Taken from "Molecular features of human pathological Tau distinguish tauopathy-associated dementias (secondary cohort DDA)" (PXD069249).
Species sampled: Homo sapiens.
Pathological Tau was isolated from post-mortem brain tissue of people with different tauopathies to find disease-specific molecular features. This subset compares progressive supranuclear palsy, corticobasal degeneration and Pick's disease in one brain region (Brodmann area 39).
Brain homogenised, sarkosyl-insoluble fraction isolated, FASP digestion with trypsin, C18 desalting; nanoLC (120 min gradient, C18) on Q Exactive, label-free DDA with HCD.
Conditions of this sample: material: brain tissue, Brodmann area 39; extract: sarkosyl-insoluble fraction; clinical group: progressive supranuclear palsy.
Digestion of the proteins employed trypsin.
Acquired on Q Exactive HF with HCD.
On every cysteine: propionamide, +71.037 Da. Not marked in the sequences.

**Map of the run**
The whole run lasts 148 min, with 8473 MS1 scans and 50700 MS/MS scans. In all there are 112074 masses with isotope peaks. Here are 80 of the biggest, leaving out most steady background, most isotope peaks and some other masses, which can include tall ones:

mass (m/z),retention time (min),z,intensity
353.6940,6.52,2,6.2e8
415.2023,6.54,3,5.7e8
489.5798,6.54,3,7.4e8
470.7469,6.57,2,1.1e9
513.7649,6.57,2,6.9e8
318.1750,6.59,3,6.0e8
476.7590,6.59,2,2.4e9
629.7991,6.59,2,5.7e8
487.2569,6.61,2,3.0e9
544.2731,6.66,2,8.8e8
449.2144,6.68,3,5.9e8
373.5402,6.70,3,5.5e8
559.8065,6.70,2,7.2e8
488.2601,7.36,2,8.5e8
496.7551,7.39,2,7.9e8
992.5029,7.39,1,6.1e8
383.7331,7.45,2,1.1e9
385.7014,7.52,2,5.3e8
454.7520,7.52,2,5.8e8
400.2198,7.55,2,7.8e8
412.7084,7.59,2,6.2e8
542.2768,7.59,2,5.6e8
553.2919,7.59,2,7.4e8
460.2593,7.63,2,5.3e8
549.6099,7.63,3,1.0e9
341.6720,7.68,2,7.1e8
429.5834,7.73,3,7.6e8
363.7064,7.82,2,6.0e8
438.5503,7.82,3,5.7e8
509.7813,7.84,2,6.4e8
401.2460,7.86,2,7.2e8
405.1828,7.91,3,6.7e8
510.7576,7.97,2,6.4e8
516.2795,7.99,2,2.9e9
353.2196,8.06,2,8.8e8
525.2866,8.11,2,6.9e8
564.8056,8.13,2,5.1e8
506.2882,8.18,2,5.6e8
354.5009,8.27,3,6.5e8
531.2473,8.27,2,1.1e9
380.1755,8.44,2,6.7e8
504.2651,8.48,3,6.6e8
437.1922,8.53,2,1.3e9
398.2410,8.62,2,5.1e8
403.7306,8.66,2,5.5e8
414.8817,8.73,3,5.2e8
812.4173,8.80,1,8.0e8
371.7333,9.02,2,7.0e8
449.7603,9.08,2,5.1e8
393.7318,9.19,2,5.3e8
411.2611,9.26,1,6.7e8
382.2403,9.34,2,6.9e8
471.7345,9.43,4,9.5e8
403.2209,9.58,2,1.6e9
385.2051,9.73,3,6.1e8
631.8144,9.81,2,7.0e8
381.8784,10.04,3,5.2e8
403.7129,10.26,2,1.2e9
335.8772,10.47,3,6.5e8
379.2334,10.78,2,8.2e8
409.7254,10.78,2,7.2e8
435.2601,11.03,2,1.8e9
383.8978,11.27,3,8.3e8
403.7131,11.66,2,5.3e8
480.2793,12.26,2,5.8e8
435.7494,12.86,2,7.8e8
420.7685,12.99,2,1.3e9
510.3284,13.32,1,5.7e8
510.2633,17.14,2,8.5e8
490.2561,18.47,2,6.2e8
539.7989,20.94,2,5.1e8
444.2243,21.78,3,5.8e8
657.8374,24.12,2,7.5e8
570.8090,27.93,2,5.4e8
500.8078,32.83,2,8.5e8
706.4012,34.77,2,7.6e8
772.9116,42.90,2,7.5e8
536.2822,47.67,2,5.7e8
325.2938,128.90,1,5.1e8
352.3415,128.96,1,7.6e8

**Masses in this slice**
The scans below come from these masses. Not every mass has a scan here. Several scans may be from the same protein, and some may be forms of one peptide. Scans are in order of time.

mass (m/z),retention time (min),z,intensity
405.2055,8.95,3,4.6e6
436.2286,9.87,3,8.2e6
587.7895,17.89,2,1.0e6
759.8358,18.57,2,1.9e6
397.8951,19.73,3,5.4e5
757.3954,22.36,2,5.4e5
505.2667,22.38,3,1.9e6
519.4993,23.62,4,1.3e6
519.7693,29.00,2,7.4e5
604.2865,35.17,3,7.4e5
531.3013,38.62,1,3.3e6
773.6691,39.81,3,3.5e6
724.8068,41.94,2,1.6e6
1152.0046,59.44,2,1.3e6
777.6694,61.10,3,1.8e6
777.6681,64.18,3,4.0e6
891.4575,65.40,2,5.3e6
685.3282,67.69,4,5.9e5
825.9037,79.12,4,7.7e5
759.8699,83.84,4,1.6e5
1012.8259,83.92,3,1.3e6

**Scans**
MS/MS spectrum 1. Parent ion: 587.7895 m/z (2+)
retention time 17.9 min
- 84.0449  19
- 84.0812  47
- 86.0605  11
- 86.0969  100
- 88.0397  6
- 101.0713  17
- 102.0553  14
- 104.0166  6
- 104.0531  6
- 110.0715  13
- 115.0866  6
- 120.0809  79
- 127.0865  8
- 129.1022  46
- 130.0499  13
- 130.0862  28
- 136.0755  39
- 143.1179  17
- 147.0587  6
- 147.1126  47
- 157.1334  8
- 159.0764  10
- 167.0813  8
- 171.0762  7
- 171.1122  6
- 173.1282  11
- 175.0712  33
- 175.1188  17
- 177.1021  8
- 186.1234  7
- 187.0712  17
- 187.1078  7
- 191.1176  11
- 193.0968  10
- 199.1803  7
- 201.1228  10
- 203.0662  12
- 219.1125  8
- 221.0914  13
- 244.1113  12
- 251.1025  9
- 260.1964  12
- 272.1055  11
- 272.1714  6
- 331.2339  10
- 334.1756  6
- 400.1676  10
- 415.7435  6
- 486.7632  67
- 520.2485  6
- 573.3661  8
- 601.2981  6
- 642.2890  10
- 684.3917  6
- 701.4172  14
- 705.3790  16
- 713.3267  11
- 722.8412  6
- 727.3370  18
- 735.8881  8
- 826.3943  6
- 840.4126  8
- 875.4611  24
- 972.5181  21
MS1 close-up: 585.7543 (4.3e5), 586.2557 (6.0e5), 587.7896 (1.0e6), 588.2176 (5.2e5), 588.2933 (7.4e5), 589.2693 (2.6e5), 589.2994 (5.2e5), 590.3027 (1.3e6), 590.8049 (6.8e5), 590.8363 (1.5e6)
Peptide matches:
- DSPCQLEALK: 0.90
Ions assigned:
- 84.0449  19 Imm-E-H2O
- 84.0812  47 Imm-K-NH3
- 86.0605  11 ?
- 86.0969  100 Imm-L/I
- 88.0397  6 a1
- 101.0713  17 Imm-Q
- 102.0553  14 Imm-E
- 104.0166  6 ?
- 104.0531  6 ?
- 110.0715  13 ?
- 115.0866  6 ?
- 120.0809  79 ?
- 127.0865  8 ?
- 129.1022  46 y1-H2O
- 130.0499  13 ?
- 130.0862  28 y1-NH3
- 136.0755  39 ?
- 143.1179  17 ?
- 147.0587  6 ?
- 147.1126  47 y1
- 157.1334  8 ?
- 159.0764  10 ?
- 167.0813  8 ?
- 171.0762  7 ?
- 171.1122  6 ?
- 173.1282  11 ?
- 175.0712  33 a2
- 175.1188  17 ?
- 177.1021  8 ?
- 186.1234  7 ?
- 187.0712  17 ?
- 187.1078  7 ?
- 191.1176  11 ?
- 193.0968  10 ?
- 199.1803  7 ?
- 201.1228  10 ?
- 203.0662  12 b2
- 219.1125  8 ?
- 221.0914  13 ?
- 244.1113  12 ?
- 251.1025  9 ?
- 260.1964  12 y2
- 272.1055  11 ?
- 272.1714  6 ?
- 331.2339  10 y3
- 334.1756  6 ?
- 400.1676  10 internal-PCQ
- 415.7435  6 ?
- 486.7632  67 y8++
- 520.2485  6 ?
- 573.3661  8 y5
- 601.2981  6 ?
- 642.2890  10 internal-PCQLE
- 684.3917  6 y6-NH3
- 701.4172  14 y6
- 705.3790  16 ?
- 713.3267  11 internal-PCQLEA
- 722.8412  6 ?
- 727.3370  18 ?
- 735.8881  8 ?
- 826.3943  6 ?
- 840.4126  8 ?
- 875.4611  24 y7
- 972.5181  21 y8

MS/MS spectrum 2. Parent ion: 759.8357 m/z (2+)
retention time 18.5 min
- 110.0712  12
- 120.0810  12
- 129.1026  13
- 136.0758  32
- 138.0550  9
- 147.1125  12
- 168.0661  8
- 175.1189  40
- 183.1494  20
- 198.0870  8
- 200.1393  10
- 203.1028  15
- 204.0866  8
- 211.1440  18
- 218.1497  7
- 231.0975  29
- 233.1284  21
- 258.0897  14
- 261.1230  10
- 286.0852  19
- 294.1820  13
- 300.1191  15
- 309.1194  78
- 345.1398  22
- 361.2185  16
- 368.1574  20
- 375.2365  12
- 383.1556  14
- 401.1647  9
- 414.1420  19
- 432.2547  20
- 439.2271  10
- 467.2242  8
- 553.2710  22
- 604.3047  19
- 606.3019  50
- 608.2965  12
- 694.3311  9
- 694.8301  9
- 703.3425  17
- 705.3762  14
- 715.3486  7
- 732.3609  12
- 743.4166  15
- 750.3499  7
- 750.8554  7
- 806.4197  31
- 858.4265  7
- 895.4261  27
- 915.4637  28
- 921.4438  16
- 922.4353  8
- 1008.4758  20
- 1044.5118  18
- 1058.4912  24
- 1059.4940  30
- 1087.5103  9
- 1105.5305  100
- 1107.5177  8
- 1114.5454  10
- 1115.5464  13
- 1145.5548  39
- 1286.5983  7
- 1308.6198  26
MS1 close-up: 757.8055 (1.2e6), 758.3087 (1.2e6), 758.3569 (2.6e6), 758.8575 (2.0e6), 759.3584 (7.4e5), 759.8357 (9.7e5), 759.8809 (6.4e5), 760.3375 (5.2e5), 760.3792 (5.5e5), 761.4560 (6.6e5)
Peptide matches:
- [Gln->pyro-Glu]-QCQPSDTVCASVR: 0.99
Ions assigned:
- 110.0712  12 ?
- 120.0810  12 ?
- 129.1026  13 ?
- 136.0758  32 ?
- 138.0550  9 ?
- 147.1125  12 ?
- 168.0661  8 ?
- 175.1189  40 y1
- 183.1494  20 ?
- 198.0870  8 ?
- 200.1393  10 ?
- 203.1028  15 ?
- 204.0866  8 ?
- 211.1440  18 ?
- 218.1497  7 ?
- 231.0975  29 ?
- 233.1284  21 ?
- 258.0897  14 a2
- 261.1230  10 ?
- 286.0852  19 b2
- 294.1820  13 ?
- 300.1191  15 internal-PSD
- 309.1194  78 ?
- 345.1398  22 ?
- 361.2185  16 y3
- 368.1574  20 ?
- 375.2365  12 ?
- 383.1556  14 ?
- 401.1647  9 internal-PSDT
- 414.1420  19 b3
- 432.2547  20 y4
- 439.2271  10 ?
- 467.2242  8 ?
- 553.2710  22 y10++
- 604.3047  19 ?
- 606.3019  50 y5
- 608.2965  12 y11-H2O++
- 694.3311  9 ?
- 694.8301  9 ?
- 703.3425  17 ?
- 705.3762  14 y6
- 715.3486  7 ?
- 732.3609  12 ?
- 743.4166  15 ?
- 750.3499  7 ?
- 750.8554  7 ?
- 806.4197  31 y7
- 858.4265  7 ?
- 895.4261  27 ?
- 915.4637  28 ?
- 921.4438  16 y8
- 922.4353  8 ?
- 1008.4758  20 y9
- 1044.5118  18 ?
- 1058.4912  24 ?
- 1059.4940  30 ?
- 1087.5103  9 y10-H2O
- 1105.5305  100 y10
- 1107.5177  8 ?
- 1114.5454  10 ?
- 1115.5464  13 ?
- 1145.5548  39 ?
- 1286.5983  7 ?
- 1308.6198  26 ?

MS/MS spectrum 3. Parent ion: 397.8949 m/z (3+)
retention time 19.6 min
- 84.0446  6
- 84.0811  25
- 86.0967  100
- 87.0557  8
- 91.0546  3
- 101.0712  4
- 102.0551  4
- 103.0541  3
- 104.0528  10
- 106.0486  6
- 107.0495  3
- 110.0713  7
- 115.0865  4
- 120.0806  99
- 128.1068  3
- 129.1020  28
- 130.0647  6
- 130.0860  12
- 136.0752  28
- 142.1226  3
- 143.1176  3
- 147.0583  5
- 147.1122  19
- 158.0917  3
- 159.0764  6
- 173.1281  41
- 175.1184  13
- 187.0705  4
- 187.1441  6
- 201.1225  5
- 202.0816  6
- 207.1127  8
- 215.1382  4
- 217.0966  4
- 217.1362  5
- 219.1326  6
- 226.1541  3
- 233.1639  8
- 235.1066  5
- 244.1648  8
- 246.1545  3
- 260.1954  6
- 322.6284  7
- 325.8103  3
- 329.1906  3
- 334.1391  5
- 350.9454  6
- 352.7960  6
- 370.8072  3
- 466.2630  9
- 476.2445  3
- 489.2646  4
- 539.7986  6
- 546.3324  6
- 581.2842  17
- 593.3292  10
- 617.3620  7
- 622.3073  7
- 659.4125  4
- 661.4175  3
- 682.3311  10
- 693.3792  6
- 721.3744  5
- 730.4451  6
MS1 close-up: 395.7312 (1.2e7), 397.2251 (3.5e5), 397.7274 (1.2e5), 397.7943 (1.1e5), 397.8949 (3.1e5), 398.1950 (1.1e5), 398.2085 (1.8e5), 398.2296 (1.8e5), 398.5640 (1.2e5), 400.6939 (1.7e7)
Peptide matches:
- LFSNLKDNLK: 0.99
Ions assigned:
- 84.0446  6 ?
- 84.0811  25 Imm-K-NH3
- 86.0967  100 Imm-L/I
- 87.0557  8 Imm-N
- 91.0546  3 ?
- 101.0712  4 ?
- 102.0551  4 ?
- 103.0541  3 ?
- 104.0528  10 ?
- 106.0486  6 ?
- 107.0495  3 ?
- 110.0713  7 ?
- 115.0865  4 ?
- 120.0806  99 Imm-F
- 128.1068  3 ?
- 129.1020  28 y1-H2O
- 130.0647  6 ?
- 130.0860  12 y1-NH3
- 136.0752  28 ?
- 142.1226  3 ?
- 143.1176  3 ?
- 147.0583  5 ?
- 147.1122  19 y1
- 158.0917  3 ?
- 159.0764  6 ?
- 173.1281  41 ?
- 175.1184  13 ?
- 187.0705  4 ?
- 187.1441  6 ?
- 201.1225  5 ?
- 202.0816  6 internal-SN
- 207.1127  8 internal-FS-CO
- 215.1382  4 ?
- 217.0966  4 internal-FS-H2O
- 217.1362  5 ?
- 219.1326  6 ?
- 226.1541  3 ?
- 233.1639  8 a2
- 235.1066  5 internal-FS
- 244.1648  8 ?
- 246.1545  3 ?
- 260.1954  6 y2
- 322.6284  7 ?
- 325.8103  3 ?
- 329.1906  3 ?
- 334.1391  5 ?
- 350.9454  6 ?
- 352.7960  6 ?
- 370.8072  3 ?
- 466.2630  9 y8++
- 476.2445  3 ?
- 489.2646  4 y4
- 539.7986  6 y9++
- 546.3324  6 ?
- 581.2842  17 ?
- 593.3292  10 ?
- 617.3620  7 y5
- 622.3073  7 ?
- 659.4125  4 ?
- 661.4175  3 ?
- 682.3311  10 ?
- 693.3792  6 ?
- 721.3744  5 ?
- 730.4451  6 y6

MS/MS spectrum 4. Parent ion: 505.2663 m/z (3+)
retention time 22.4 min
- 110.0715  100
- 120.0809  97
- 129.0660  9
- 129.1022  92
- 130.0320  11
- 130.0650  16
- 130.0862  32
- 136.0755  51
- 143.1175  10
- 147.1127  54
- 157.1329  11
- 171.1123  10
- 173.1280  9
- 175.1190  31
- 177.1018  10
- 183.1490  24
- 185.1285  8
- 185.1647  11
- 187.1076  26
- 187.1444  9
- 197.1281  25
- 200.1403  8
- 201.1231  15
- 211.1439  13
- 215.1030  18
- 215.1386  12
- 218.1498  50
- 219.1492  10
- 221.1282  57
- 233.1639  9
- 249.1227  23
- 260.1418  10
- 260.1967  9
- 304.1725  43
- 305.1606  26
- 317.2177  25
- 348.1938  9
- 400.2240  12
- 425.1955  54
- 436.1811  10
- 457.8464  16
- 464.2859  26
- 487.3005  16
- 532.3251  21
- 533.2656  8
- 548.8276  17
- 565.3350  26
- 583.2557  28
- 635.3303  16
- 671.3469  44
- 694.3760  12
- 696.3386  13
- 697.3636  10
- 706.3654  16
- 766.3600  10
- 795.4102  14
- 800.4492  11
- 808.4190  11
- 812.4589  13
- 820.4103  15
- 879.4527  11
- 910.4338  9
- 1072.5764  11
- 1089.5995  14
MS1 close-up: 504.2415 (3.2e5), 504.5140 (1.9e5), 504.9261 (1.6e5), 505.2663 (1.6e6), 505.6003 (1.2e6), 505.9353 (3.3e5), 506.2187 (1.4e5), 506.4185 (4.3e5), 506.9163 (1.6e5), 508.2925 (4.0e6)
Peptide matches:
- CLHPLANETFVAK: 0.99
Ions assigned:
- 110.0715  100 Imm-H
- 120.0809  97 Imm-F
- 129.0660  9 ?
- 129.1022  92 y1-H2O
- 130.0320  11 ?
- 130.0650  16 ?
- 130.0862  32 y1-NH3
- 136.0755  51 ?
- 143.1175  10 internal-VA-CO
- 147.1127  54 y1
- 157.1329  11 internal-LA-CO
- 171.1123  10 internal-VA
- 173.1280  9 ?
- 175.1190  31 ?
- 177.1018  10 ?
- 183.1490  24 internal-PL-CO
- 185.1285  8 internal-LA
- 185.1647  11 ?
- 187.1076  26 ?
- 187.1444  9 ?
- 197.1281  25 ?
- 200.1403  8 y2-H2O
- 201.1231  15 y2-NH3
- 211.1439  13 internal-PL
- 215.1030  18 ?
- 215.1386  12 ?
- 218.1498  50 y2
- 219.1492  10 ?
- 221.1282  57 internal-TF-CO
- 233.1639  9 ?
- 249.1227  23 internal-TF
- 260.1418  10 a2
- 260.1967  9 ?
- 304.1725  43 ?
- 305.1606  26 ?
- 317.2177  25 y3
- 348.1938  9 internal-TFV
- 400.2240  12 ?
- 425.1955  54 b3
- 436.1811  10 ?
- 457.8464  16 ?
- 464.2859  26 y4
- 487.3005  16 ?
- 532.3251  21 ?
- 533.2656  8 ?
- 548.8276  17 ?
- 565.3350  26 y5
- 583.2557  28 ?
- 635.3303  16 b5
- 671.3469  44 ?
- 694.3760  12 y6
- 696.3386  13 ?
- 697.3636  10 ?
- 706.3654  16 b6
- 766.3600  10 ?
- 795.4102  14 ?
- 800.4492  11 ?
- 808.4190  11 y7
- 812.4589  13 ?
- 820.4103  15 b7
- 879.4527  11 y8
- 910.4338  9 ?
- 1072.5764  11 ?
- 1089.5995  14 y10

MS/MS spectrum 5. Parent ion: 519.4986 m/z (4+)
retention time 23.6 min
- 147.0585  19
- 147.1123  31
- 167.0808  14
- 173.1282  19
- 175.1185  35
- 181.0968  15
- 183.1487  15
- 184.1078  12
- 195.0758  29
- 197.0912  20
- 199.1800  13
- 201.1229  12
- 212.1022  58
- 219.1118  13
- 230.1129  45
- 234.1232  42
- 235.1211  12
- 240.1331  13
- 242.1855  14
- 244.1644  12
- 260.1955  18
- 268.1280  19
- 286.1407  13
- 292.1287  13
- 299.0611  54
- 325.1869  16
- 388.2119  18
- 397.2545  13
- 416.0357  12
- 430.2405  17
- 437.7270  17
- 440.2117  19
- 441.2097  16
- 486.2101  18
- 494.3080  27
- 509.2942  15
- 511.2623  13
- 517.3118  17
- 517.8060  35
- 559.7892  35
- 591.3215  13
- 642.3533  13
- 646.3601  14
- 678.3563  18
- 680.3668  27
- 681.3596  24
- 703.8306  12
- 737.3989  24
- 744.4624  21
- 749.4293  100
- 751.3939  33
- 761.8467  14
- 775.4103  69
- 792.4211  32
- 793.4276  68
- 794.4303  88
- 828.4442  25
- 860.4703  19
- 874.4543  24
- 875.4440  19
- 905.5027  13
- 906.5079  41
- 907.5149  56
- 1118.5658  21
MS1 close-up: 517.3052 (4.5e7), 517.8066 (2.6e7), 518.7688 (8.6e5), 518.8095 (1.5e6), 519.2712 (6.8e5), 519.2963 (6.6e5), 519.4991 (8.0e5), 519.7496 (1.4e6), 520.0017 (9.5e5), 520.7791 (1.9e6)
Peptide matches:
- TQPNLDNCPFHDQPHLK: 0.99
Ions assigned:
- 147.0585  19 ?
- 147.1123  31 y1
- 167.0808  14 ?
- 173.1282  19 ?
- 175.1185  35 ?
- 181.0968  15 ?
- 183.1487  15 ?
- 184.1078  12 ?
- 195.0758  29 ?
- 197.0912  20 ?
- 199.1800  13 ?
- 201.1229  12 ?
- 212.1022  58 b2-H2O
- 219.1118  13 ?
- 230.1129  45 b2
- 234.1232  42 ?
- 235.1211  12 ?
- 240.1331  13 ?
- 242.1855  14 y2-H2O
- 244.1644  12 ?
- 260.1955  18 y2
- 268.1280  19 ?
- 286.1407  13 ?
- 292.1287  13 ?
- 299.0611  54 ?
- 325.1869  16 internal-PNL
- 388.2119  18 ?
- 397.2545  13 y3
- 416.0357  12 ?
- 430.2405  17 ?
- 437.7270  17 y7++
- 440.2117  19 internal-PNLD
- 441.2097  16 b4
- 486.2101  18 ?
- 494.3080  27 y4
- 509.2942  15 ?
- 511.2623  13 y8++
- 517.3118  17 ?
- 517.8060  35 ?
- 559.7892  35 y9++
- 591.3215  13 ?
- 642.3533  13 ?
- 646.3601  14 ?
- 678.3563  18 ?
- 680.3668  27 ?
- 681.3596  24 ?
- 703.8306  12 y11++
- 737.3989  24 y6
- 744.4624  21 ?
- 749.4293  100 ?
- 751.3939  33 ?
- 761.8467  14 ?
- 775.4103  69 ?
- 792.4211  32 ?
- 793.4276  68 ?
- 794.4303  88 ?
- 828.4442  25 ?
- 860.4703  19 ?
- 874.4543  24 y7
- 875.4440  19 ?
- 905.5027  13 ?
- 906.5079  41 ?
- 907.5149  56 ?
- 1118.5658  21 y9

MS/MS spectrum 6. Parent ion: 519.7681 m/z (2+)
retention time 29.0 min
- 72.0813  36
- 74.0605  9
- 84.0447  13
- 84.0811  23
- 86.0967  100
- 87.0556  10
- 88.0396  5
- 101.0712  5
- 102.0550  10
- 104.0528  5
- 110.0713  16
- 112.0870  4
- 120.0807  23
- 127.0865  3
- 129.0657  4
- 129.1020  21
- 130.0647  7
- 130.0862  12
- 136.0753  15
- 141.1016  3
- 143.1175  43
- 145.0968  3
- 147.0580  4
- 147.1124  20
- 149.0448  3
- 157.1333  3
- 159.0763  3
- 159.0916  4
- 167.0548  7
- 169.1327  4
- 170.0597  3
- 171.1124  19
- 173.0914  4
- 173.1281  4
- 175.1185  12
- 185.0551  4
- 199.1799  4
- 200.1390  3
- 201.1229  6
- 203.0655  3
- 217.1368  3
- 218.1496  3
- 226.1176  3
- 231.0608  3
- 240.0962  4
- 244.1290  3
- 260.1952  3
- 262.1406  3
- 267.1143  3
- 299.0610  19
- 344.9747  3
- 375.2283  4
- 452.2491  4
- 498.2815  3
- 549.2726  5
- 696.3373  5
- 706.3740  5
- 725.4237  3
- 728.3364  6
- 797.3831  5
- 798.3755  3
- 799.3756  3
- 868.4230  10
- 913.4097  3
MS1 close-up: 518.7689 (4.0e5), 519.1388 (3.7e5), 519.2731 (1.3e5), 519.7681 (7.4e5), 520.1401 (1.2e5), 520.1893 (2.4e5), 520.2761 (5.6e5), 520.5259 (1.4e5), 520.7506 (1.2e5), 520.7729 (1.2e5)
Peptide matches:
- GLATFCLDK: 0.99
Ions assigned:
- 72.0813  36 ?
- 74.0605  9 Imm-T
- 84.0447  13 ?
- 84.0811  23 Imm-K-NH3
- 86.0967  100 Imm-L/I
- 87.0556  10 ?
- 88.0396  5 Imm-D
- 101.0712  5 ?
- 102.0550  10 ?
- 104.0528  5 ?
- 110.0713  16 ?
- 112.0870  4 ?
- 120.0807  23 Imm-F
- 127.0865  3 ?
- 129.0657  4 ?
- 129.1020  21 y1-H2O
- 130.0647  7 ?
- 130.0862  12 y1-NH3
- 136.0753  15 ?
- 141.1016  3 ?
- 143.1175  43 a2
- 145.0968  3 internal-AT-CO
- 147.0580  4 ?
- 147.1124  20 y1
- 149.0448  3 ?
- 157.1333  3 ?
- 159.0763  3 ?
- 159.0916  4 ?
- 167.0548  7 ?
- 169.1327  4 ?
- 170.0597  3 ?
- 171.1124  19 b2
- 173.0914  4 internal-AT
- 173.1281  4 ?
- 175.1185  12 ?
- 185.0551  4 ?
- 199.1799  4 ?
- 200.1390  3 ?
- 201.1229  6 ?
- 203.0655  3 ?
- 217.1368  3 ?
- 218.1496  3 ?
- 226.1176  3 ?
- 231.0608  3 ?
- 240.0962  4 ?
- 244.1290  3 y2-H2O
- 260.1952  3 ?
- 262.1406  3 y2
- 267.1143  3 ?
- 299.0610  19 ?
- 344.9747  3 ?
- 375.2283  4 y3
- 452.2491  4 ?
- 498.2815  3 ?
- 549.2726  5 y4
- 696.3373  5 y5
- 706.3740  5 ?
- 725.4237  3 ?
- 728.3364  6 ?
- 797.3831  5 y6
- 798.3755  3 ?
- 799.3756  3 ?
- 868.4230  10 y7
- 913.4097  3 ?

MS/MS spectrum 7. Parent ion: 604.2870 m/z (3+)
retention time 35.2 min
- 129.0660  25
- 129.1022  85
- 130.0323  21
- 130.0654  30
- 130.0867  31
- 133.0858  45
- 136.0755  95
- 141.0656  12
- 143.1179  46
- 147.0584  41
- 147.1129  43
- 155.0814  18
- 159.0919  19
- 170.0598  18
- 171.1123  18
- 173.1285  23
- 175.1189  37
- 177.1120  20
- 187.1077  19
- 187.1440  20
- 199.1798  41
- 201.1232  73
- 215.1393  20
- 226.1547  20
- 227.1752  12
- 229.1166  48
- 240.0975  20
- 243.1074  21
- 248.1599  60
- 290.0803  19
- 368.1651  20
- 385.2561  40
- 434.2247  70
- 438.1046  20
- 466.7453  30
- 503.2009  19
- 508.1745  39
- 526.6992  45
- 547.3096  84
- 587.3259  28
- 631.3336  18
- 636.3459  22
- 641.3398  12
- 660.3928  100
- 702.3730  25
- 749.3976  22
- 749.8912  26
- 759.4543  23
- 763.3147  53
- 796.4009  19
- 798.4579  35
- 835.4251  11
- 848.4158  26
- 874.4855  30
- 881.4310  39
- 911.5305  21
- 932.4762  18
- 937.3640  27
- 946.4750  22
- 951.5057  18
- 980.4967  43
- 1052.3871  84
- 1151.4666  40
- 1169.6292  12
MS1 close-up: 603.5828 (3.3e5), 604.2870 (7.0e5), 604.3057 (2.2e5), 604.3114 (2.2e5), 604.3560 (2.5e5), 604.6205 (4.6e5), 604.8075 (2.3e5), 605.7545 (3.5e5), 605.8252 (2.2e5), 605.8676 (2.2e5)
Peptide matches:
- N[Deamidated]GCRPYCDVLIGETK: 0.99
Ions assigned:
- 129.0660  25 ?
- 129.1022  85 y1-H2O
- 130.0323  21 ?
- 130.0654  30 ?
- 130.0867  31 y1-NH3
- 133.0858  45 ?
- 136.0755  95 Imm-Y
- 141.0656  12 ?
- 143.1179  46 ?
- 147.0584  41 ?
- 147.1129  43 y1
- 155.0814  18 ?
- 159.0919  19 ?
- 170.0598  18 ?
- 171.1123  18 ?
- 173.1285  23 ?
- 175.1189  37 ?
- 177.1120  20 ?
- 187.1077  19 ?
- 187.1440  20 ?
- 199.1798  41 ?
- 201.1232  73 ?
- 215.1393  20 ?
- 226.1547  20 ?
- 227.1752  12 ?
- 229.1166  48 ?
- 240.0975  20 ?
- 243.1074  21 ?
- 248.1599  60 y2
- 290.0803  19 ?
- 368.1651  20 ?
- 385.2561  40 ?
- 434.2247  70 y4
- 438.1046  20 ?
- 466.7453  30 ?
- 503.2009  19 b4
- 508.1745  39 ?
- 526.6992  45 b8++
- 547.3096  84 y5
- 587.3259  28 ?
- 631.3336  18 ?
- 636.3459  22 ?
- 641.3398  12 ?
- 660.3928  100 y6
- 702.3730  25 ?
- 749.3976  22 ?
- 749.8912  26 ?
- 759.4543  23 y7
- 763.3147  53 b6
- 796.4009  19 ?
- 798.4579  35 ?
- 835.4251  11 ?
- 848.4158  26 y14++
- 874.4855  30 y8
- 881.4310  39 ?
- 911.5305  21 ?
- 932.4762  18 ?
- 937.3640  27 b7
- 946.4750  22 ?
- 951.5057  18 ?
- 980.4967  43 ?
- 1052.3871  84 b8
- 1151.4666  40 b9
- 1169.6292  12 ?

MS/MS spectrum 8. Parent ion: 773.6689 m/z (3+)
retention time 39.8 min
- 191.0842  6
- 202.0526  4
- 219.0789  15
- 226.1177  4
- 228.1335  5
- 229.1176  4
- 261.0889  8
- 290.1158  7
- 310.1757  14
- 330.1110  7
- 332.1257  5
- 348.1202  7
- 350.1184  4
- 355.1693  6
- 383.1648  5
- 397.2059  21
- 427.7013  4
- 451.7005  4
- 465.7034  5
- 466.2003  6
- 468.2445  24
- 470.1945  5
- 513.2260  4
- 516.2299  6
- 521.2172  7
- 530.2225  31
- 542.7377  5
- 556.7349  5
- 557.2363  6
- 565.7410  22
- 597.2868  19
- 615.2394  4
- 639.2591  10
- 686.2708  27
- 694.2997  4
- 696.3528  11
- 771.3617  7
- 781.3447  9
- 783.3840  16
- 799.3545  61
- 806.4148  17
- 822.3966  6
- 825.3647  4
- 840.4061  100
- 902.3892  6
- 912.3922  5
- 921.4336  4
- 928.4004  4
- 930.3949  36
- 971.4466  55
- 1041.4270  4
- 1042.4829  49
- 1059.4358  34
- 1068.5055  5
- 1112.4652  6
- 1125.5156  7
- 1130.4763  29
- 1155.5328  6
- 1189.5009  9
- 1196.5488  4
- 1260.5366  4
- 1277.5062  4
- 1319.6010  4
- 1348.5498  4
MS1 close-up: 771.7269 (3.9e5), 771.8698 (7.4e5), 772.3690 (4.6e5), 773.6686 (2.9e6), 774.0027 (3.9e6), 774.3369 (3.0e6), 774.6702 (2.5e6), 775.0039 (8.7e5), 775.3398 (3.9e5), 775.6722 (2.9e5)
Peptide matches:
- ASSHSTDLMEAM[Oxidation]AMGSVEASYK: 0.99
Ions assigned:
- 191.0842  6 internal-AM[Oxidation]-CO
- 202.0526  4 ?
- 219.0789  15 internal-AM[Oxidation]
- 226.1177  4 ?
- 228.1335  5 ?
- 229.1176  4 internal-DL
- 261.0889  8 internal-ME
- 290.1158  7 internal-AM[Oxidation]A
- 310.1757  14 y2
- 330.1110  7 internal-EAM[Oxidation]-H2O
- 332.1257  5 internal-MEA
- 348.1202  7 internal-EAM[Oxidation]
- 350.1184  4 internal-M[Oxidation]AM
- 355.1693  6 a4
- 383.1648  5 b4
- 397.2059  21 y3
- 427.7013  4 ?
- 451.7005  4 ?
- 465.7034  5 b9++
- 466.2003  6 ?
- 468.2445  24 y4
- 470.1945  5 b5
- 513.2260  4 ?
- 516.2299  6 ?
- 521.2172  7 b10-H2O++
- 530.2225  31 b10++
- 542.7377  5 ?
- 556.7349  5 b11-H2O++
- 557.2363  6 b11-H2O++ iso1
- 565.7410  22 b11++
- 597.2868  19 y5
- 615.2394  4 ?
- 639.2591  10 b12++
- 686.2708  27 b7
- 694.2997  4 ?
- 696.3528  11 y6
- 771.3617  7 a8
- 781.3447  9 b8-H2O
- 783.3840  16 y7
- 799.3545  61 b8
- 806.4148  17 ?
- 822.3966  6 y8-H2O
- 825.3647  4 ?
- 840.4061  100 y8
- 902.3892  6 ?
- 912.3922  5 b9-H2O
- 921.4336  4 ?
- 928.4004  4 ?
- 930.3949  36 b9
- 971.4466  55 y9
- 1041.4270  4 b10-H2O
- 1042.4829  49 y10
- 1059.4358  34 b10
- 1068.5055  5 ?
- 1112.4652  6 b11-H2O
- 1125.5156  7 y11-CH4SO
- 1130.4763  29 b11
- 1155.5328  6 ?
- 1189.5009  9 ?
- 1196.5488  4 y12-CH4SO
- 1260.5366  4 ?
- 1277.5062  4 b12
- 1319.6010  4 ?
- 1348.5498  4 b13
Likely interfering peptide: GAVYSFDPVGSYQR [z=2] - b3 228.1335, y7 806.4148, y8 921.4336, y9 1068.5055, y10 1155.5328

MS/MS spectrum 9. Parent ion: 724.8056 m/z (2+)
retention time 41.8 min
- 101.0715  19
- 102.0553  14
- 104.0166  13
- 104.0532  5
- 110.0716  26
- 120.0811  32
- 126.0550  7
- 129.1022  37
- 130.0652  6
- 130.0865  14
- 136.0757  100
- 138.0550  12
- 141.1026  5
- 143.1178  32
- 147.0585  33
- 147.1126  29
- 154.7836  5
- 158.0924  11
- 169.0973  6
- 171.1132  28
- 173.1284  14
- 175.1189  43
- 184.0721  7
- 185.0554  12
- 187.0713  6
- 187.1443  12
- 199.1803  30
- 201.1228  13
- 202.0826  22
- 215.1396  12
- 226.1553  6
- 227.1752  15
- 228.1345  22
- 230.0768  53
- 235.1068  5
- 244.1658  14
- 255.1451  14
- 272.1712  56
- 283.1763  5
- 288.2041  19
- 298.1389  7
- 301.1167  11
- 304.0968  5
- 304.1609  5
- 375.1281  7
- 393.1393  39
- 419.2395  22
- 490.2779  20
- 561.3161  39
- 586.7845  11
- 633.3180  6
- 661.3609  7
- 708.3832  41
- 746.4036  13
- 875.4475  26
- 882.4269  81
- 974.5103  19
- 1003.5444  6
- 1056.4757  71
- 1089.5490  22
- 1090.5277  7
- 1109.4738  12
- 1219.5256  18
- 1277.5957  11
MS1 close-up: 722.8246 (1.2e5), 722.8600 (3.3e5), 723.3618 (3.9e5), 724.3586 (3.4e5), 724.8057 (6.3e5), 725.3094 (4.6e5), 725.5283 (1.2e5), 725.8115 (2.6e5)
Peptide matches:
- NDYCCFAAFPR: 0.99
Ions assigned:
- 101.0715  19 ?
- 102.0553  14 ?
- 104.0166  13 ?
- 104.0532  5 ?
- 110.0716  26 ?
- 120.0811  32 Imm-F
- 126.0550  7 ?
- 129.1022  37 ?
- 130.0652  6 ?
- 130.0865  14 ?
- 136.0757  100 Imm-Y
- 138.0550  12 ?
- 141.1026  5 ?
- 143.1178  32 ?
- 147.0585  33 ?
- 147.1126  29 ?
- 154.7836  5 ?
- 158.0924  11 y1-NH3
- 169.0973  6 ?
- 171.1132  28 ?
- 173.1284  14 ?
- 175.1189  43 y1
- 184.0721  7 ?
- 185.0554  12 ?
- 187.0713  6 ?
- 187.1443  12 ?
- 199.1803  30 ?
- 201.1228  13 ?
- 202.0826  22 a2
- 215.1396  12 ?
- 226.1553  6 ?
- 227.1752  15 ?
- 228.1345  22 ?
- 230.0768  53 b2
- 235.1068  5 ?
- 244.1658  14 ?
- 255.1451  14 y2-NH3
- 272.1712  56 y2
- 283.1763  5 ?
- 288.2041  19 ?
- 298.1389  7 ?
- 301.1167  11 ?
- 304.0968  5 ?
- 304.1609  5 ?
- 375.1281  7 b3-H2O
- 393.1393  39 b3
- 419.2395  22 y3
- 490.2779  20 y4
- 561.3161  39 y5
- 586.7845  11 ?
- 633.3180  6 ?
- 661.3609  7 ?
- 708.3832  41 y6
- 746.4036  13 ?
- 875.4475  26 ?
- 882.4269  81 y7
- 974.5103  19 ?
- 1003.5444  6 ?
- 1056.4757  71 y8
- 1089.5490  22 ?
- 1090.5277  7 ?
- 1109.4738  12 ?
- 1219.5256  18 y9
- 1277.5957  11 ?

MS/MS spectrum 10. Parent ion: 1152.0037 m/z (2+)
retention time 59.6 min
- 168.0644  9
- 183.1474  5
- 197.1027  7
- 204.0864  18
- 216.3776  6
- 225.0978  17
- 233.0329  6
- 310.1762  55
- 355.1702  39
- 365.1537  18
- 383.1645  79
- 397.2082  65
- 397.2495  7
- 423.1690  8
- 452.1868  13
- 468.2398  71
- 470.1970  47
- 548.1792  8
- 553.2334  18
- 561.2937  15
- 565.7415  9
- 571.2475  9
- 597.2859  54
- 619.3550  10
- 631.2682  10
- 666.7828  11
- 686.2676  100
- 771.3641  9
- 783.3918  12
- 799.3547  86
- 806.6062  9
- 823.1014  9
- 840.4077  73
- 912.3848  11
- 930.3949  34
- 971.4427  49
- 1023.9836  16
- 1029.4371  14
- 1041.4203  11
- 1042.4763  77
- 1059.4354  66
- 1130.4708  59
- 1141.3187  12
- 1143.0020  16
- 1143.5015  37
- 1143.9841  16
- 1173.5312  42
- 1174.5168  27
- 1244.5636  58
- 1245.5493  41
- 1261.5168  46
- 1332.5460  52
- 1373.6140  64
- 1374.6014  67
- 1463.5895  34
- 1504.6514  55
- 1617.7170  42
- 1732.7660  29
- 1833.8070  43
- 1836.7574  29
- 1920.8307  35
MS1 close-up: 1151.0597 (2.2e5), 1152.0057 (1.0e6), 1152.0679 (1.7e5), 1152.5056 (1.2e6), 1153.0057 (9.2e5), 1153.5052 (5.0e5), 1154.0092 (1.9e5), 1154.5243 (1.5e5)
Compared with scan 8, the neutral mass is about 15.99 Da lighter. Shared peaks include scan 8's y2, y3, y4, y5, y7, y8, y9 and y10. Shifted by that mass, divided by the ion's charge: that scan's b12 to 1261.5168, b12++ to 631.2682, b13 to 1332.5460.
Peptide matches:
- ASSHSTDLMEAMAMGSVEASYK: 0.99
Ions assigned:
- 168.0644  9 ?
- 183.1474  5 ?
- 197.1027  7 internal-SH-CO
- 204.0864  18 ?
- 216.3776  6 ?
- 225.0978  17 internal-SH
- 233.0329  6 ?
- 310.1762  55 y2
- 355.1702  39 a4
- 365.1537  18 b4-H2O
- 383.1645  79 b4
- 397.2082  65 y3
- 397.2495  7 ?
- 423.1690  8 ?
- 452.1868  13 b5-H2O
- 468.2398  71 y4
- 470.1970  47 b5
- 548.1792  8 ?
- 553.2334  18 b6-H2O
- 561.2937  15 ?
- 565.7415  9 b11++
- 571.2475  9 b6
- 597.2859  54 y5
- 619.3550  10 ?
- 631.2682  10 b12++
- 666.7828  11 b13++
- 686.2676  100 b7
- 771.3641  9 a8
- 783.3918  12 y7
- 799.3547  86 b8
- 806.6062  9 ?
- 823.1014  9 ?
- 840.4077  73 y8
- 912.3848  11 b9-H2O
- 930.3949  34 b9
- 971.4427  49 y9
- 1023.9836  16 ?
- 1029.4371  14 y19++
- 1041.4203  11 b10-H2O
- 1042.4763  77 y10
- 1059.4354  66 b10
- 1130.4708  59 b11
- 1141.3187  12 ?
- 1143.0020  16 prec-H2O++
- 1143.5015  37 prec-NH3++
- 1143.9841  16 ?
- 1173.5312  42 y11
- 1174.5168  27 ?
- 1244.5636  58 y12
- 1245.5493  41 ?
- 1261.5168  46 b12
- 1332.5460  52 b13
- 1373.6140  64 y13
- 1374.6014  67 ?
- 1463.5895  34 b14
- 1504.6514  55 y14
- 1617.7170  42 y15
- 1732.7660  29 y16
- 1833.8070  43 y17
- 1836.7574  29 ?
- 1920.8307  35 y18

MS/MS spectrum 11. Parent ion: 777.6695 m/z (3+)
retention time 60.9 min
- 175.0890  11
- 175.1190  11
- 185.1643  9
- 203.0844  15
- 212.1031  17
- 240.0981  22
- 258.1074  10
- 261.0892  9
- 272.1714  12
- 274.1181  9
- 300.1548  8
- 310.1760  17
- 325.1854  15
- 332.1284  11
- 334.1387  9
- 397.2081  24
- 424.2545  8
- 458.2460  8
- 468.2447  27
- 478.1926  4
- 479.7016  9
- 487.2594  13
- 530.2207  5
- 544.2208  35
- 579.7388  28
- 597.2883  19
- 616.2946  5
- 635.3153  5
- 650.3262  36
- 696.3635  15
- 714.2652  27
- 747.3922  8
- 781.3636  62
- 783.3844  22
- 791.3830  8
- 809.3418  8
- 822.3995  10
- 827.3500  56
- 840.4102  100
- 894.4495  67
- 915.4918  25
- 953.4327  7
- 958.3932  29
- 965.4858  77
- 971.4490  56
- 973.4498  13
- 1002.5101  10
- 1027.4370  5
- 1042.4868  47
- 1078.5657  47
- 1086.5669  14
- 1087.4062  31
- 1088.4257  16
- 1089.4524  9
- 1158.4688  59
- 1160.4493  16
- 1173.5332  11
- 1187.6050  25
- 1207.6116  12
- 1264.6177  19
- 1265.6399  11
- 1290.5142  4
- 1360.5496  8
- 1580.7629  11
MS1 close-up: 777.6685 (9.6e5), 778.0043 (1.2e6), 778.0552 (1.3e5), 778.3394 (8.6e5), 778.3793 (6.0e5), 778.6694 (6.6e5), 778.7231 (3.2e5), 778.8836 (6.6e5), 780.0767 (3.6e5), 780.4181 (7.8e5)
Peptide matches:
- AS[Formyl]SHSTDLMEAMAMGSVEASYK: 0.25
- ASS[Formyl]HSTDLMEAMAMGSVEASYK: 0.25
- ASSHS[Formyl]TDLMEAMAMGSVEASYK: 0.25
- ASSHST[Formyl]DLMEAMAMGSVEASYK: 0.10
Ions assigned for the first candidate:
- 175.0890  11 internal-AM-CO
- 175.1190  11 ?
- 185.1643  9 ?
- 203.0844  15 internal-AM
- 212.1031  17 ?
- 240.0981  22 ?
- 258.1074  10 ?
- 261.0892  9 internal-ME
- 272.1714  12 ?
- 274.1181  9 ?
- 300.1548  8 internal-VEA
- 310.1760  17 y2
- 325.1854  15 ?
- 332.1284  11 internal-MEA
- 334.1387  9 ?
- 397.2081  24 y3
- 424.2545  8 ?
- 458.2460  8 ?
- 468.2447  27 y4
- 478.1926  4 ?
- 479.7016  9 b9++
- 487.2594  13 ?
- 530.2207  5 ?
- 544.2208  35 b10++
- 579.7388  28 b11++
- 597.2883  19 y5
- 616.2946  5 ?
- 635.3153  5 ?
- 650.3262  36 ?
- 696.3635  15 ?
- 714.2652  27 b7
- 747.3922  8 ?
- 781.3636  62 ?
- 783.3844  22 y7
- 791.3830  8 ?
- 809.3418  8 b8-H2O
- 822.3995  10 y8-H2O
- 827.3500  56 b8
- 840.4102  100 y8
- 894.4495  67 ?
- 915.4918  25 ?
- 953.4327  7 y9-H2O
- 958.3932  29 b9
- 965.4858  77 ?
- 971.4490  56 y9
- 973.4498  13 ?
- 1002.5101  10 ?
- 1027.4370  5 ?
- 1042.4868  47 y10
- 1078.5657  47 ?
- 1086.5669  14 ?
- 1087.4062  31 ?
- 1088.4257  16 ?
- 1089.4524  9 ?
- 1158.4688  59 b11
- 1160.4493  16 ?
- 1173.5332  11 y11
- 1187.6050  25 ?
- 1207.6116  12 ?
- 1264.6177  19 ?
- 1265.6399  11 ?
- 1290.5142  4 ?
- 1360.5496  8 b13
- 1580.7629  11 ?

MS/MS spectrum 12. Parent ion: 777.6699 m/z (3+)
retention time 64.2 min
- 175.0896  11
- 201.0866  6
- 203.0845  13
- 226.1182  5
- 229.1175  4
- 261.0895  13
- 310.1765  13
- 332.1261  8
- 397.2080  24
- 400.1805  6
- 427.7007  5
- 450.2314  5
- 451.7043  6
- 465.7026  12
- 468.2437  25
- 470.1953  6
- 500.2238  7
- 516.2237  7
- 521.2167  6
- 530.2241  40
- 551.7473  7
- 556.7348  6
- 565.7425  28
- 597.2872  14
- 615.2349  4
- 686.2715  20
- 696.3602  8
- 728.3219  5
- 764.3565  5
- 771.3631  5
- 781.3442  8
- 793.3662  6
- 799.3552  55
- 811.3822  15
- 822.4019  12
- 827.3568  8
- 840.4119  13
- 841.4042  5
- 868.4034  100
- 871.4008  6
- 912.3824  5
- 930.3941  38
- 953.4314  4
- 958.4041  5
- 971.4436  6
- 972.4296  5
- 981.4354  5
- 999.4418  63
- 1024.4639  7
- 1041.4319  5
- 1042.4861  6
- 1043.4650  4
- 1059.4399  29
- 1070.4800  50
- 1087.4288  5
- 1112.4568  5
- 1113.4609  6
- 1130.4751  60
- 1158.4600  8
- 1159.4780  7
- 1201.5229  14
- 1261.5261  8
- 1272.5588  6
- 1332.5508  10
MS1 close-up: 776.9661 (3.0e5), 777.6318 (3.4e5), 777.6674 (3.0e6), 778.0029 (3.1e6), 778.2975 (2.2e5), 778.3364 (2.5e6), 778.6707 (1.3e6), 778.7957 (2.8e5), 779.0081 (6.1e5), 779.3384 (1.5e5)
Against scan 10, this peptide measures about 28.00 Da heavier. Shared peaks include that scan's b11, b11++, b12, b13, y2, y3, y4 and y5. Shifted by that mass: scan 10's y7 to 811.3822, y8 to 868.4034, y9 to 999.4418, y10 to 1070.4800, y11 to 1201.5229.
Peptide matches:
- ASSHSTDLMEAMAMGS[Formyl]VEASYK: 0.90
Ions assigned:
- 175.0896  11 internal-AM-CO
- 201.0866  6 internal-EA
- 203.0845  13 internal-AM
- 226.1182  5 ?
- 229.1175  4 internal-DL
- 261.0895  13 internal-ME
- 310.1765  13 y2
- 332.1261  8 internal-MEA
- 397.2080  24 y3
- 400.1805  6 b8++
- 427.7007  5 ?
- 450.2314  5 y4-H2O
- 451.7043  6 ?
- 465.7026  12 b9++
- 468.2437  25 y4
- 470.1953  6 b5
- 500.2238  7 y9++
- 516.2237  7 ?
- 521.2167  6 b10-H2O++
- 530.2241  40 b10++
- 551.7473  7 ?
- 556.7348  6 b11-H2O++
- 565.7425  28 b11++
- 597.2872  14 y5
- 615.2349  4 ?
- 686.2715  20 b7
- 696.3602  8 y6
- 728.3219  5 ?
- 764.3565  5 ?
- 771.3631  5 a8
- 781.3442  8 b8-H2O
- 793.3662  6 y7-H2O
- 799.3552  55 b8
- 811.3822  15 y7
- 822.4019  12 ?
- 827.3568  8 ?
- 840.4119  13 ?
- 841.4042  5 ?
- 868.4034  100 y8
- 871.4008  6 ?
- 912.3824  5 b9-H2O
- 930.3941  38 b9
- 953.4314  4 ?
- 958.4041  5 ?
- 971.4436  6 ?
- 972.4296  5 ?
- 981.4354  5 y9-H2O
- 999.4418  63 y9
- 1024.4639  7 ?
- 1041.4319  5 b10-H2O
- 1042.4861  6 ?
- 1043.4650  4 ?
- 1059.4399  29 b10
- 1070.4800  50 y10
- 1087.4288  5 ?
- 1112.4568  5 b11-H2O
- 1113.4609  6 b11-H2O iso1
- 1130.4751  60 b11
- 1158.4600  8 ?
- 1159.4780  7 ?
- 1201.5229  14 y11
- 1261.5261  8 b12
- 1272.5588  6 y12
- 1332.5508  10 b13

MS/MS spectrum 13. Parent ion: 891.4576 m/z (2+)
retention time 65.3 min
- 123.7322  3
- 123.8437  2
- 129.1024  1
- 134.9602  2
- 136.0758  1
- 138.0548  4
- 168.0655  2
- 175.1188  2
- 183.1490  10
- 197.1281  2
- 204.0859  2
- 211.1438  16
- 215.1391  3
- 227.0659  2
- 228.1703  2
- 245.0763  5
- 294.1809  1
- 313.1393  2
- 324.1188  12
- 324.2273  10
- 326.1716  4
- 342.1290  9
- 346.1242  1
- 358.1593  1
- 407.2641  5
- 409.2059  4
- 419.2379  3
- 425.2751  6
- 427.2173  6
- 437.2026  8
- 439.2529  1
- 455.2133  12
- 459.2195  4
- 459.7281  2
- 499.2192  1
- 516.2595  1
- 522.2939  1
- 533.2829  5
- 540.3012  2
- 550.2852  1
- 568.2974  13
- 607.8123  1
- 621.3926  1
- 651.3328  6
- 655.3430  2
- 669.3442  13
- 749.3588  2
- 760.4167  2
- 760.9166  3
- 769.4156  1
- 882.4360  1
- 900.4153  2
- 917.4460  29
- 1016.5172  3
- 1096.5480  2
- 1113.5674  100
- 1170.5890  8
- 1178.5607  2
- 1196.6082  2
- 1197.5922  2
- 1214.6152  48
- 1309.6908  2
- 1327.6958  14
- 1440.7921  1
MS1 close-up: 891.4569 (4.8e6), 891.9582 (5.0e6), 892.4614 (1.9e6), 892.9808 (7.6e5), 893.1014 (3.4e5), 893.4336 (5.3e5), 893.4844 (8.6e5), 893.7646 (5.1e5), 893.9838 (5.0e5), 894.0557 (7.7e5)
Peptide matches:
- EDPLLTPVPASENPFR: 0.99
Ions assigned:
- 123.7322  3 ?
- 123.8437  2 ?
- 129.1024  1 ?
- 134.9602  2 ?
- 136.0758  1 ?
- 138.0548  4 ?
- 168.0655  2 ?
- 175.1188  2 y1
- 183.1490  10 internal-PL-CO
- 197.1281  2 internal-PV
- 204.0859  2 ?
- 211.1438  16 internal-PL
- 215.1391  3 internal-LT
- 227.0659  2 b2-H2O
- 228.1703  2 ?
- 245.0763  5 b2
- 294.1809  1 internal-PVP
- 313.1393  2 ?
- 324.1188  12 b3-H2O
- 324.2273  10 internal-PLL
- 326.1716  4 internal-DPL
- 342.1290  9 b3
- 346.1242  1 ?
- 358.1593  1 ?
- 407.2641  5 ?
- 409.2059  4 ?
- 419.2379  3 y3
- 425.2751  6 internal-PLLT
- 427.2173  6 a4
- 437.2026  8 b4-H2O
- 439.2529  1 internal-DPLL
- 455.2133  12 b4
- 459.2195  4 ?
- 459.7281  2 ?
- 499.2192  1 ?
- 516.2595  1 y4-NH3
- 522.2939  1 ?
- 533.2829  5 y4
- 540.3012  2 a5
- 550.2852  1 b5-H2O
- 568.2974  13 b5
- 607.8123  1 y11++
- 621.3926  1 internal-PLLTPV
- 651.3328  6 b6-H2O
- 655.3430  2 y12-H2O++
- 669.3442  13 b6
- 749.3588  2 y6
- 760.4167  2 y14-H2O++
- 760.9166  3 y14-H2O++ iso1
- 769.4156  1 y14++
- 882.4360  1 ?
- 900.4153  2 y8-NH3
- 917.4460  29 y8
- 1016.5172  3 y9
- 1096.5480  2 y10-NH3
- 1113.5674  100 y10
- 1170.5890  8 ?
- 1178.5607  2 ?
- 1196.6082  2 y11-H2O
- 1197.5922  2 y11-NH3
- 1214.6152  48 y11
- 1309.6908  2 y12-H2O
- 1327.6958  14 y12
- 1440.7921  1 y13

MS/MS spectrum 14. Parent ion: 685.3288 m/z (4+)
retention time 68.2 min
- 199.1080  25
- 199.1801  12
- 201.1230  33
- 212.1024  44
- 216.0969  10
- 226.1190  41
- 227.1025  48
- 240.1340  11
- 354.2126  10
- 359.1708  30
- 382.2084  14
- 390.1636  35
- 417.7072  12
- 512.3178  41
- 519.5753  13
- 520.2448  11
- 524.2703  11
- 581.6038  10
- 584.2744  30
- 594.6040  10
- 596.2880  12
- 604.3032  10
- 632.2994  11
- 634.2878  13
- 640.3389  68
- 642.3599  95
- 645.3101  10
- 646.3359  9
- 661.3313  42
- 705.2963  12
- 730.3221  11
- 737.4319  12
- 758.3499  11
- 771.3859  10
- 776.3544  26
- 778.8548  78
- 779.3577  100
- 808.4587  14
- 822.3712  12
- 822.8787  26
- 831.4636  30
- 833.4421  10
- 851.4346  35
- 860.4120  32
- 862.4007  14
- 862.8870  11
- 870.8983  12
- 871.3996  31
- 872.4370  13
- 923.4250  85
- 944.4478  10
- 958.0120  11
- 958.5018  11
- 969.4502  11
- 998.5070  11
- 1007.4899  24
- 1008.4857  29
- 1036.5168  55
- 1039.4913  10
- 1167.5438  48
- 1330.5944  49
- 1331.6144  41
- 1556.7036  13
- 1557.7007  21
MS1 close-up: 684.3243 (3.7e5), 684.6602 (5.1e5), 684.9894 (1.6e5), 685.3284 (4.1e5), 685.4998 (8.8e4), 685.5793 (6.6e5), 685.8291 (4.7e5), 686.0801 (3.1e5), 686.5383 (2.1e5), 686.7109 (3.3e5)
Peptide matches:
- ASQKPQPNFPSPEYMIFDHEFTK: 0.99
Ions assigned:
- 199.1080  25 internal-PE-CO
- 199.1801  12 ?
- 201.1230  33 ?
- 212.1024  44 internal-PN
- 216.0969  10 internal-SQ
- 226.1190  41 internal-PQ
- 227.1025  48 internal-PE
- 240.1340  11 ?
- 354.2126  10 internal-QKP
- 359.1708  30 internal-PNF
- 382.2084  14 ?
- 390.1636  35 internal-PEY
- 417.7072  12 b8-NH3++
- 512.3178  41 ?
- 519.5753  13 y12+++
- 520.2448  11 ?
- 524.2703  11 y4
- 581.6038  10 ?
- 584.2744  30 y9++
- 594.6040  10 ?
- 596.2880  12 ?
- 604.3032  10 ?
- 632.2994  11 ?
- 634.2878  13 internal-PEYMI
- 640.3389  68 b6
- 642.3599  95 ?
- 645.3101  10 ?
- 646.3359  9 ?
- 661.3313  42 y5
- 705.2963  12 ?
- 730.3221  11 y11++
- 737.4319  12 ?
- 758.3499  11 y6-H2O
- 771.3859  10 ?
- 776.3544  26 y6
- 778.8548  78 y12++
- 779.3577  100 y12++ iso1
- 808.4587  14 ?
- 822.3712  12 y13++
- 822.8787  26 ?
- 831.4636  30 ?
- 833.4421  10 ?
- 851.4346  35 b8
- 860.4120  32 ?
- 862.4007  14 ?
- 862.8870  11 ?
- 870.8983  12 y14++
- 871.3996  31 ?
- 872.4370  13 ?
- 923.4250  85 y7
- 944.4478  10 y15++
- 958.0120  11 ?
- 958.5018  11 ?
- 969.4502  11 ?
- 998.5070  11 b9
- 1007.4899  24 ?
- 1008.4857  29 ?
- 1036.5168  55 y8
- 1039.4913  10 b18++
- 1167.5438  48 y9
- 1330.5944  49 y10
- 1331.6144  41 ?
- 1556.7036  13 y12
- 1557.7007  21 y12 iso1

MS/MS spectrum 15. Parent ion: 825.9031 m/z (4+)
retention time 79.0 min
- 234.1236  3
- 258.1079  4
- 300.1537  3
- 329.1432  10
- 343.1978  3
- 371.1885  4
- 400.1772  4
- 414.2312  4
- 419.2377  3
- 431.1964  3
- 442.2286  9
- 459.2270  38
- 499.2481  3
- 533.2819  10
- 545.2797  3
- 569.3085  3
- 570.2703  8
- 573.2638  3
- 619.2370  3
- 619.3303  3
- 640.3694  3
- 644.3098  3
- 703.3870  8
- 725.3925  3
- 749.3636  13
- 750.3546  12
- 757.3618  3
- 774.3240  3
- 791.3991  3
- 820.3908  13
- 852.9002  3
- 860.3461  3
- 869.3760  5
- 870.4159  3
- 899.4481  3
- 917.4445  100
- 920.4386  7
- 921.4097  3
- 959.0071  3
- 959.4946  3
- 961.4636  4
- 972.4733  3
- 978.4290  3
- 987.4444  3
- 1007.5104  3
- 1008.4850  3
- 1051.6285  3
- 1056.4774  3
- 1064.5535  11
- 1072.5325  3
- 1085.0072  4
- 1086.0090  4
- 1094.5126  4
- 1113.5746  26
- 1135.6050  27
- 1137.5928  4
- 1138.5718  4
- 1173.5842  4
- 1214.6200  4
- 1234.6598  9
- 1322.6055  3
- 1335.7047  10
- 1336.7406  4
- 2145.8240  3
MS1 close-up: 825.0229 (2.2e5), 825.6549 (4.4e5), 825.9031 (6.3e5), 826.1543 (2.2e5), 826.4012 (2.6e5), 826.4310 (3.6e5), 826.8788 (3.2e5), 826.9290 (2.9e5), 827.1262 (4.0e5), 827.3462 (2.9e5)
Peptide matches:
- AAADLMAYCEAHAKEDPLLTPVPASENPFR at M+2: 0.90
Ions assigned:
- 234.1236  3 ?
- 258.1079  4 internal-AAD
- 300.1537  3 internal-ADL
- 329.1432  10 b4
- 343.1978  3 ?
- 371.1885  4 internal-AADL
- 400.1772  4 ?
- 414.2312  4 a5
- 419.2377  3 y3
- 431.1964  3 internal-ADLM
- 442.2286  9 b5
- 459.2270  38 y8++
- 499.2481  3 ?
- 533.2819  10 y4
- 545.2797  3 ?
- 569.3085  3 ?
- 570.2703  8 ?
- 573.2638  3 b6
- 619.2370  3 ?
- 619.3303  3 ?
- 640.3694  3 ?
- 644.3098  3 b7
- 703.3870  8 ?
- 725.3925  3 ?
- 749.3636  13 y6
- 750.3546  12 b14-H2O++
- 757.3618  3 ?
- 774.3240  3 ?
- 791.3991  3 ?
- 820.3908  13 y7
- 852.9002  3 ?
- 860.3461  3 ?
- 869.3760  5 ?
- 870.4159  3 ?
- 899.4481  3 y8-H2O
- 917.4445  100 y8
- 920.4386  7 ?
- 921.4097  3 b17-NH3++
- 959.0071  3 ?
- 959.4946  3 ?
- 961.4636  4 ?
- 972.4733  3 ?
- 978.4290  3 ?
- 987.4444  3 ?
- 1007.5104  3 ?
- 1008.4850  3 ?
- 1051.6285  3 ?
- 1056.4774  3 ?
- 1064.5535  11 ?
- 1072.5325  3 ?
- 1085.0072  4 b20-NH3++
- 1086.0090  4 ?
- 1094.5126  4 ?
- 1113.5746  26 y10
- 1135.6050  27 ?
- 1137.5928  4 ?
- 1138.5718  4 ?
- 1173.5842  4 ?
- 1214.6200  4 y11
- 1234.6598  9 ?
- 1322.6055  3 ?
- 1335.7047  10 ?
- 1336.7406  4 ?
- 2145.8240  3 ?

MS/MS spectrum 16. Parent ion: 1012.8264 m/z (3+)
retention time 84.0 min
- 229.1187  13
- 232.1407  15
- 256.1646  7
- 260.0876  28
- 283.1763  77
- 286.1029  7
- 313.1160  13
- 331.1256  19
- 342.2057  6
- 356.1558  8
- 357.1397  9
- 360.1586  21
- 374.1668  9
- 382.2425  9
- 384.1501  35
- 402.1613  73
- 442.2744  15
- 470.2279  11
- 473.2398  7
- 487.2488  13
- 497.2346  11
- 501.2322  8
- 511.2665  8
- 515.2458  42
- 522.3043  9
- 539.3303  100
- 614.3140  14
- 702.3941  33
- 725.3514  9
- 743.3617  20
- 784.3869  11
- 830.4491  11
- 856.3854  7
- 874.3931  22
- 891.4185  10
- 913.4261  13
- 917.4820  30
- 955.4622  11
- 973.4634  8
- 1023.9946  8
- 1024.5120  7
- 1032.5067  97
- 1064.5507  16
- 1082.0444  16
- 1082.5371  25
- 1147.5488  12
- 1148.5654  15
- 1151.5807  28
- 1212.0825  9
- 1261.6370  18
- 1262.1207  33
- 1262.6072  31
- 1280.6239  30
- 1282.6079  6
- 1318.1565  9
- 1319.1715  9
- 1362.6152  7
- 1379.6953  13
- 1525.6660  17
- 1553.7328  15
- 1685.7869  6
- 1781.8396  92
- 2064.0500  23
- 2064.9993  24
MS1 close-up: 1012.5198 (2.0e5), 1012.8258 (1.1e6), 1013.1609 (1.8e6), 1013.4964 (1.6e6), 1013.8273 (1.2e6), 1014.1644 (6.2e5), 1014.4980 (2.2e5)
Peptide matches:
- SGDAAIVEMVPGKPMCVESFSQYPPLGR: 0.99
Ions assigned:
- 229.1187  13 internal-VE
- 232.1407  15 y2
- 256.1646  7 internal-AAI
- 260.0876  28 b3
- 283.1763  77 internal-PGK
- 286.1029  7 ?
- 313.1160  13 b4-H2O
- 331.1256  19 b4
- 342.2057  6 ?
- 356.1558  8 ?
- 357.1397  9 ?
- 360.1586  21 internal-VEM
- 374.1668  9 a5
- 382.2425  9 internal-VPGK
- 384.1501  35 b5-H2O
- 402.1613  73 b5
- 442.2744  15 y4
- 470.2279  11 ?
- 473.2398  7 internal-IVEM
- 487.2488  13 a6
- 497.2346  11 b6-H2O
- 501.2322  8 ?
- 511.2665  8 internal-PGKPM
- 515.2458  42 b6
- 522.3043  9 y5-NH3
- 539.3303  100 y5
- 614.3140  14 b7
- 702.3941  33 y6
- 725.3514  9 b8-H2O
- 743.3617  20 b8
- 784.3869  11 ?
- 830.4491  11 y7
- 856.3854  7 b9-H2O
- 874.3931  22 b9
- 891.4185  10 y15++
- 913.4261  13 ?
- 917.4820  30 y8
- 955.4622  11 y16++
- 973.4634  8 b10
- 1023.9946  8 y18-NH3++
- 1024.5120  7 ?
- 1032.5067  97 y18++
- 1064.5507  16 y9
- 1082.0444  16 y19++
- 1082.5371  25 y19++ iso1
- 1147.5488  12 y20++
- 1148.5654  15 ?
- 1151.5807  28 y10
- 1212.0825  9 y21++
- 1261.6370  18 ?
- 1262.1207  33 ?
- 1262.6072  31 y11-H2O
- 1280.6239  30 y11
- 1282.6079  6 ?
- 1318.1565  9 y23++
- 1319.1715  9 ?
- 1362.6152  7 ?
- 1379.6953  13 y12
- 1525.6660  17 ?
- 1553.7328  15 y13
- 1685.7869  6 ?
- 1781.8396  92 y15
- 2064.0500  23 ?
- 2064.9993  24 ?

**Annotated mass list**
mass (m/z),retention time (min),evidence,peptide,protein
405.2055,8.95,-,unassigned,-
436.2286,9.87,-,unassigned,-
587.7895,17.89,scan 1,DSPCQLEALK,RNH1
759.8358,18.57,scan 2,[Gln->pyro-Glu]-QCQPSDTVCASVR,LY6H
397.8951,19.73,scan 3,LFSNLKDNLK,DNAJC6
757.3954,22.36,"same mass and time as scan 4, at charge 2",CLHPLANETFVAK,FHL1 (or a close relative)
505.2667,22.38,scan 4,CLHPLANETFVAK,FHL1 (or a close relative)
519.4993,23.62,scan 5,TQPNLDNCPFHDQPHLK,CST3
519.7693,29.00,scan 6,GLATFCLDK,PGRMC1 (or a close relative)
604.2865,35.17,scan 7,N[Deamidated]GCRPYCDVLIGETK,DNAJC6
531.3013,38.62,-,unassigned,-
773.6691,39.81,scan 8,ASSHSTDLMEAM[Oxidation]AMGSVEASYK,PKM
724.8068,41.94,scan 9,NDYCCFAAFPR,CHL1
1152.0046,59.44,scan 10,ASSHSTDLMEAMAMGSVEASYK,PKM
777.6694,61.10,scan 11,AS[Formyl]SHSTDLMEAMAMGSVEASYK (site uncertain),PKM
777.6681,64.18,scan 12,ASSHSTDLMEAMAMGS[Formyl]VEASYK,PKM
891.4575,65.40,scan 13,EDPLLTPVPASENPFR,GNG2
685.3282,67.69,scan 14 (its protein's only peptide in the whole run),ASQKPQPNFPSPEYMIFDHEFTK,USO1 (rests on one peptide)
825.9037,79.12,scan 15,AAADLMAYCEAHAKEDPLLTPVPASENPFR at M+2,GNG2
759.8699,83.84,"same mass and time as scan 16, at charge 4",SGDAAIVEMVPGKPMCVESFSQYPPLGR,EEF1A2
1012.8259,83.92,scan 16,SGDAAIVEMVPGKPMCVESFSQYPPLGR,EEF1A2

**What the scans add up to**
- Scans 3 and 7: 2 peptides of Auxilin (DNAJC6, O75061). These scans cover residues 33-42 and 249-263 of its 913 residues.
- Scans 13 and 15: 2 peptides of Guanine nucleotide-binding protein G(I)/G(S)/G(O) subunit gamma-2 (GNG2, P59768). These scans cover residues 33-62 of its 71 residues.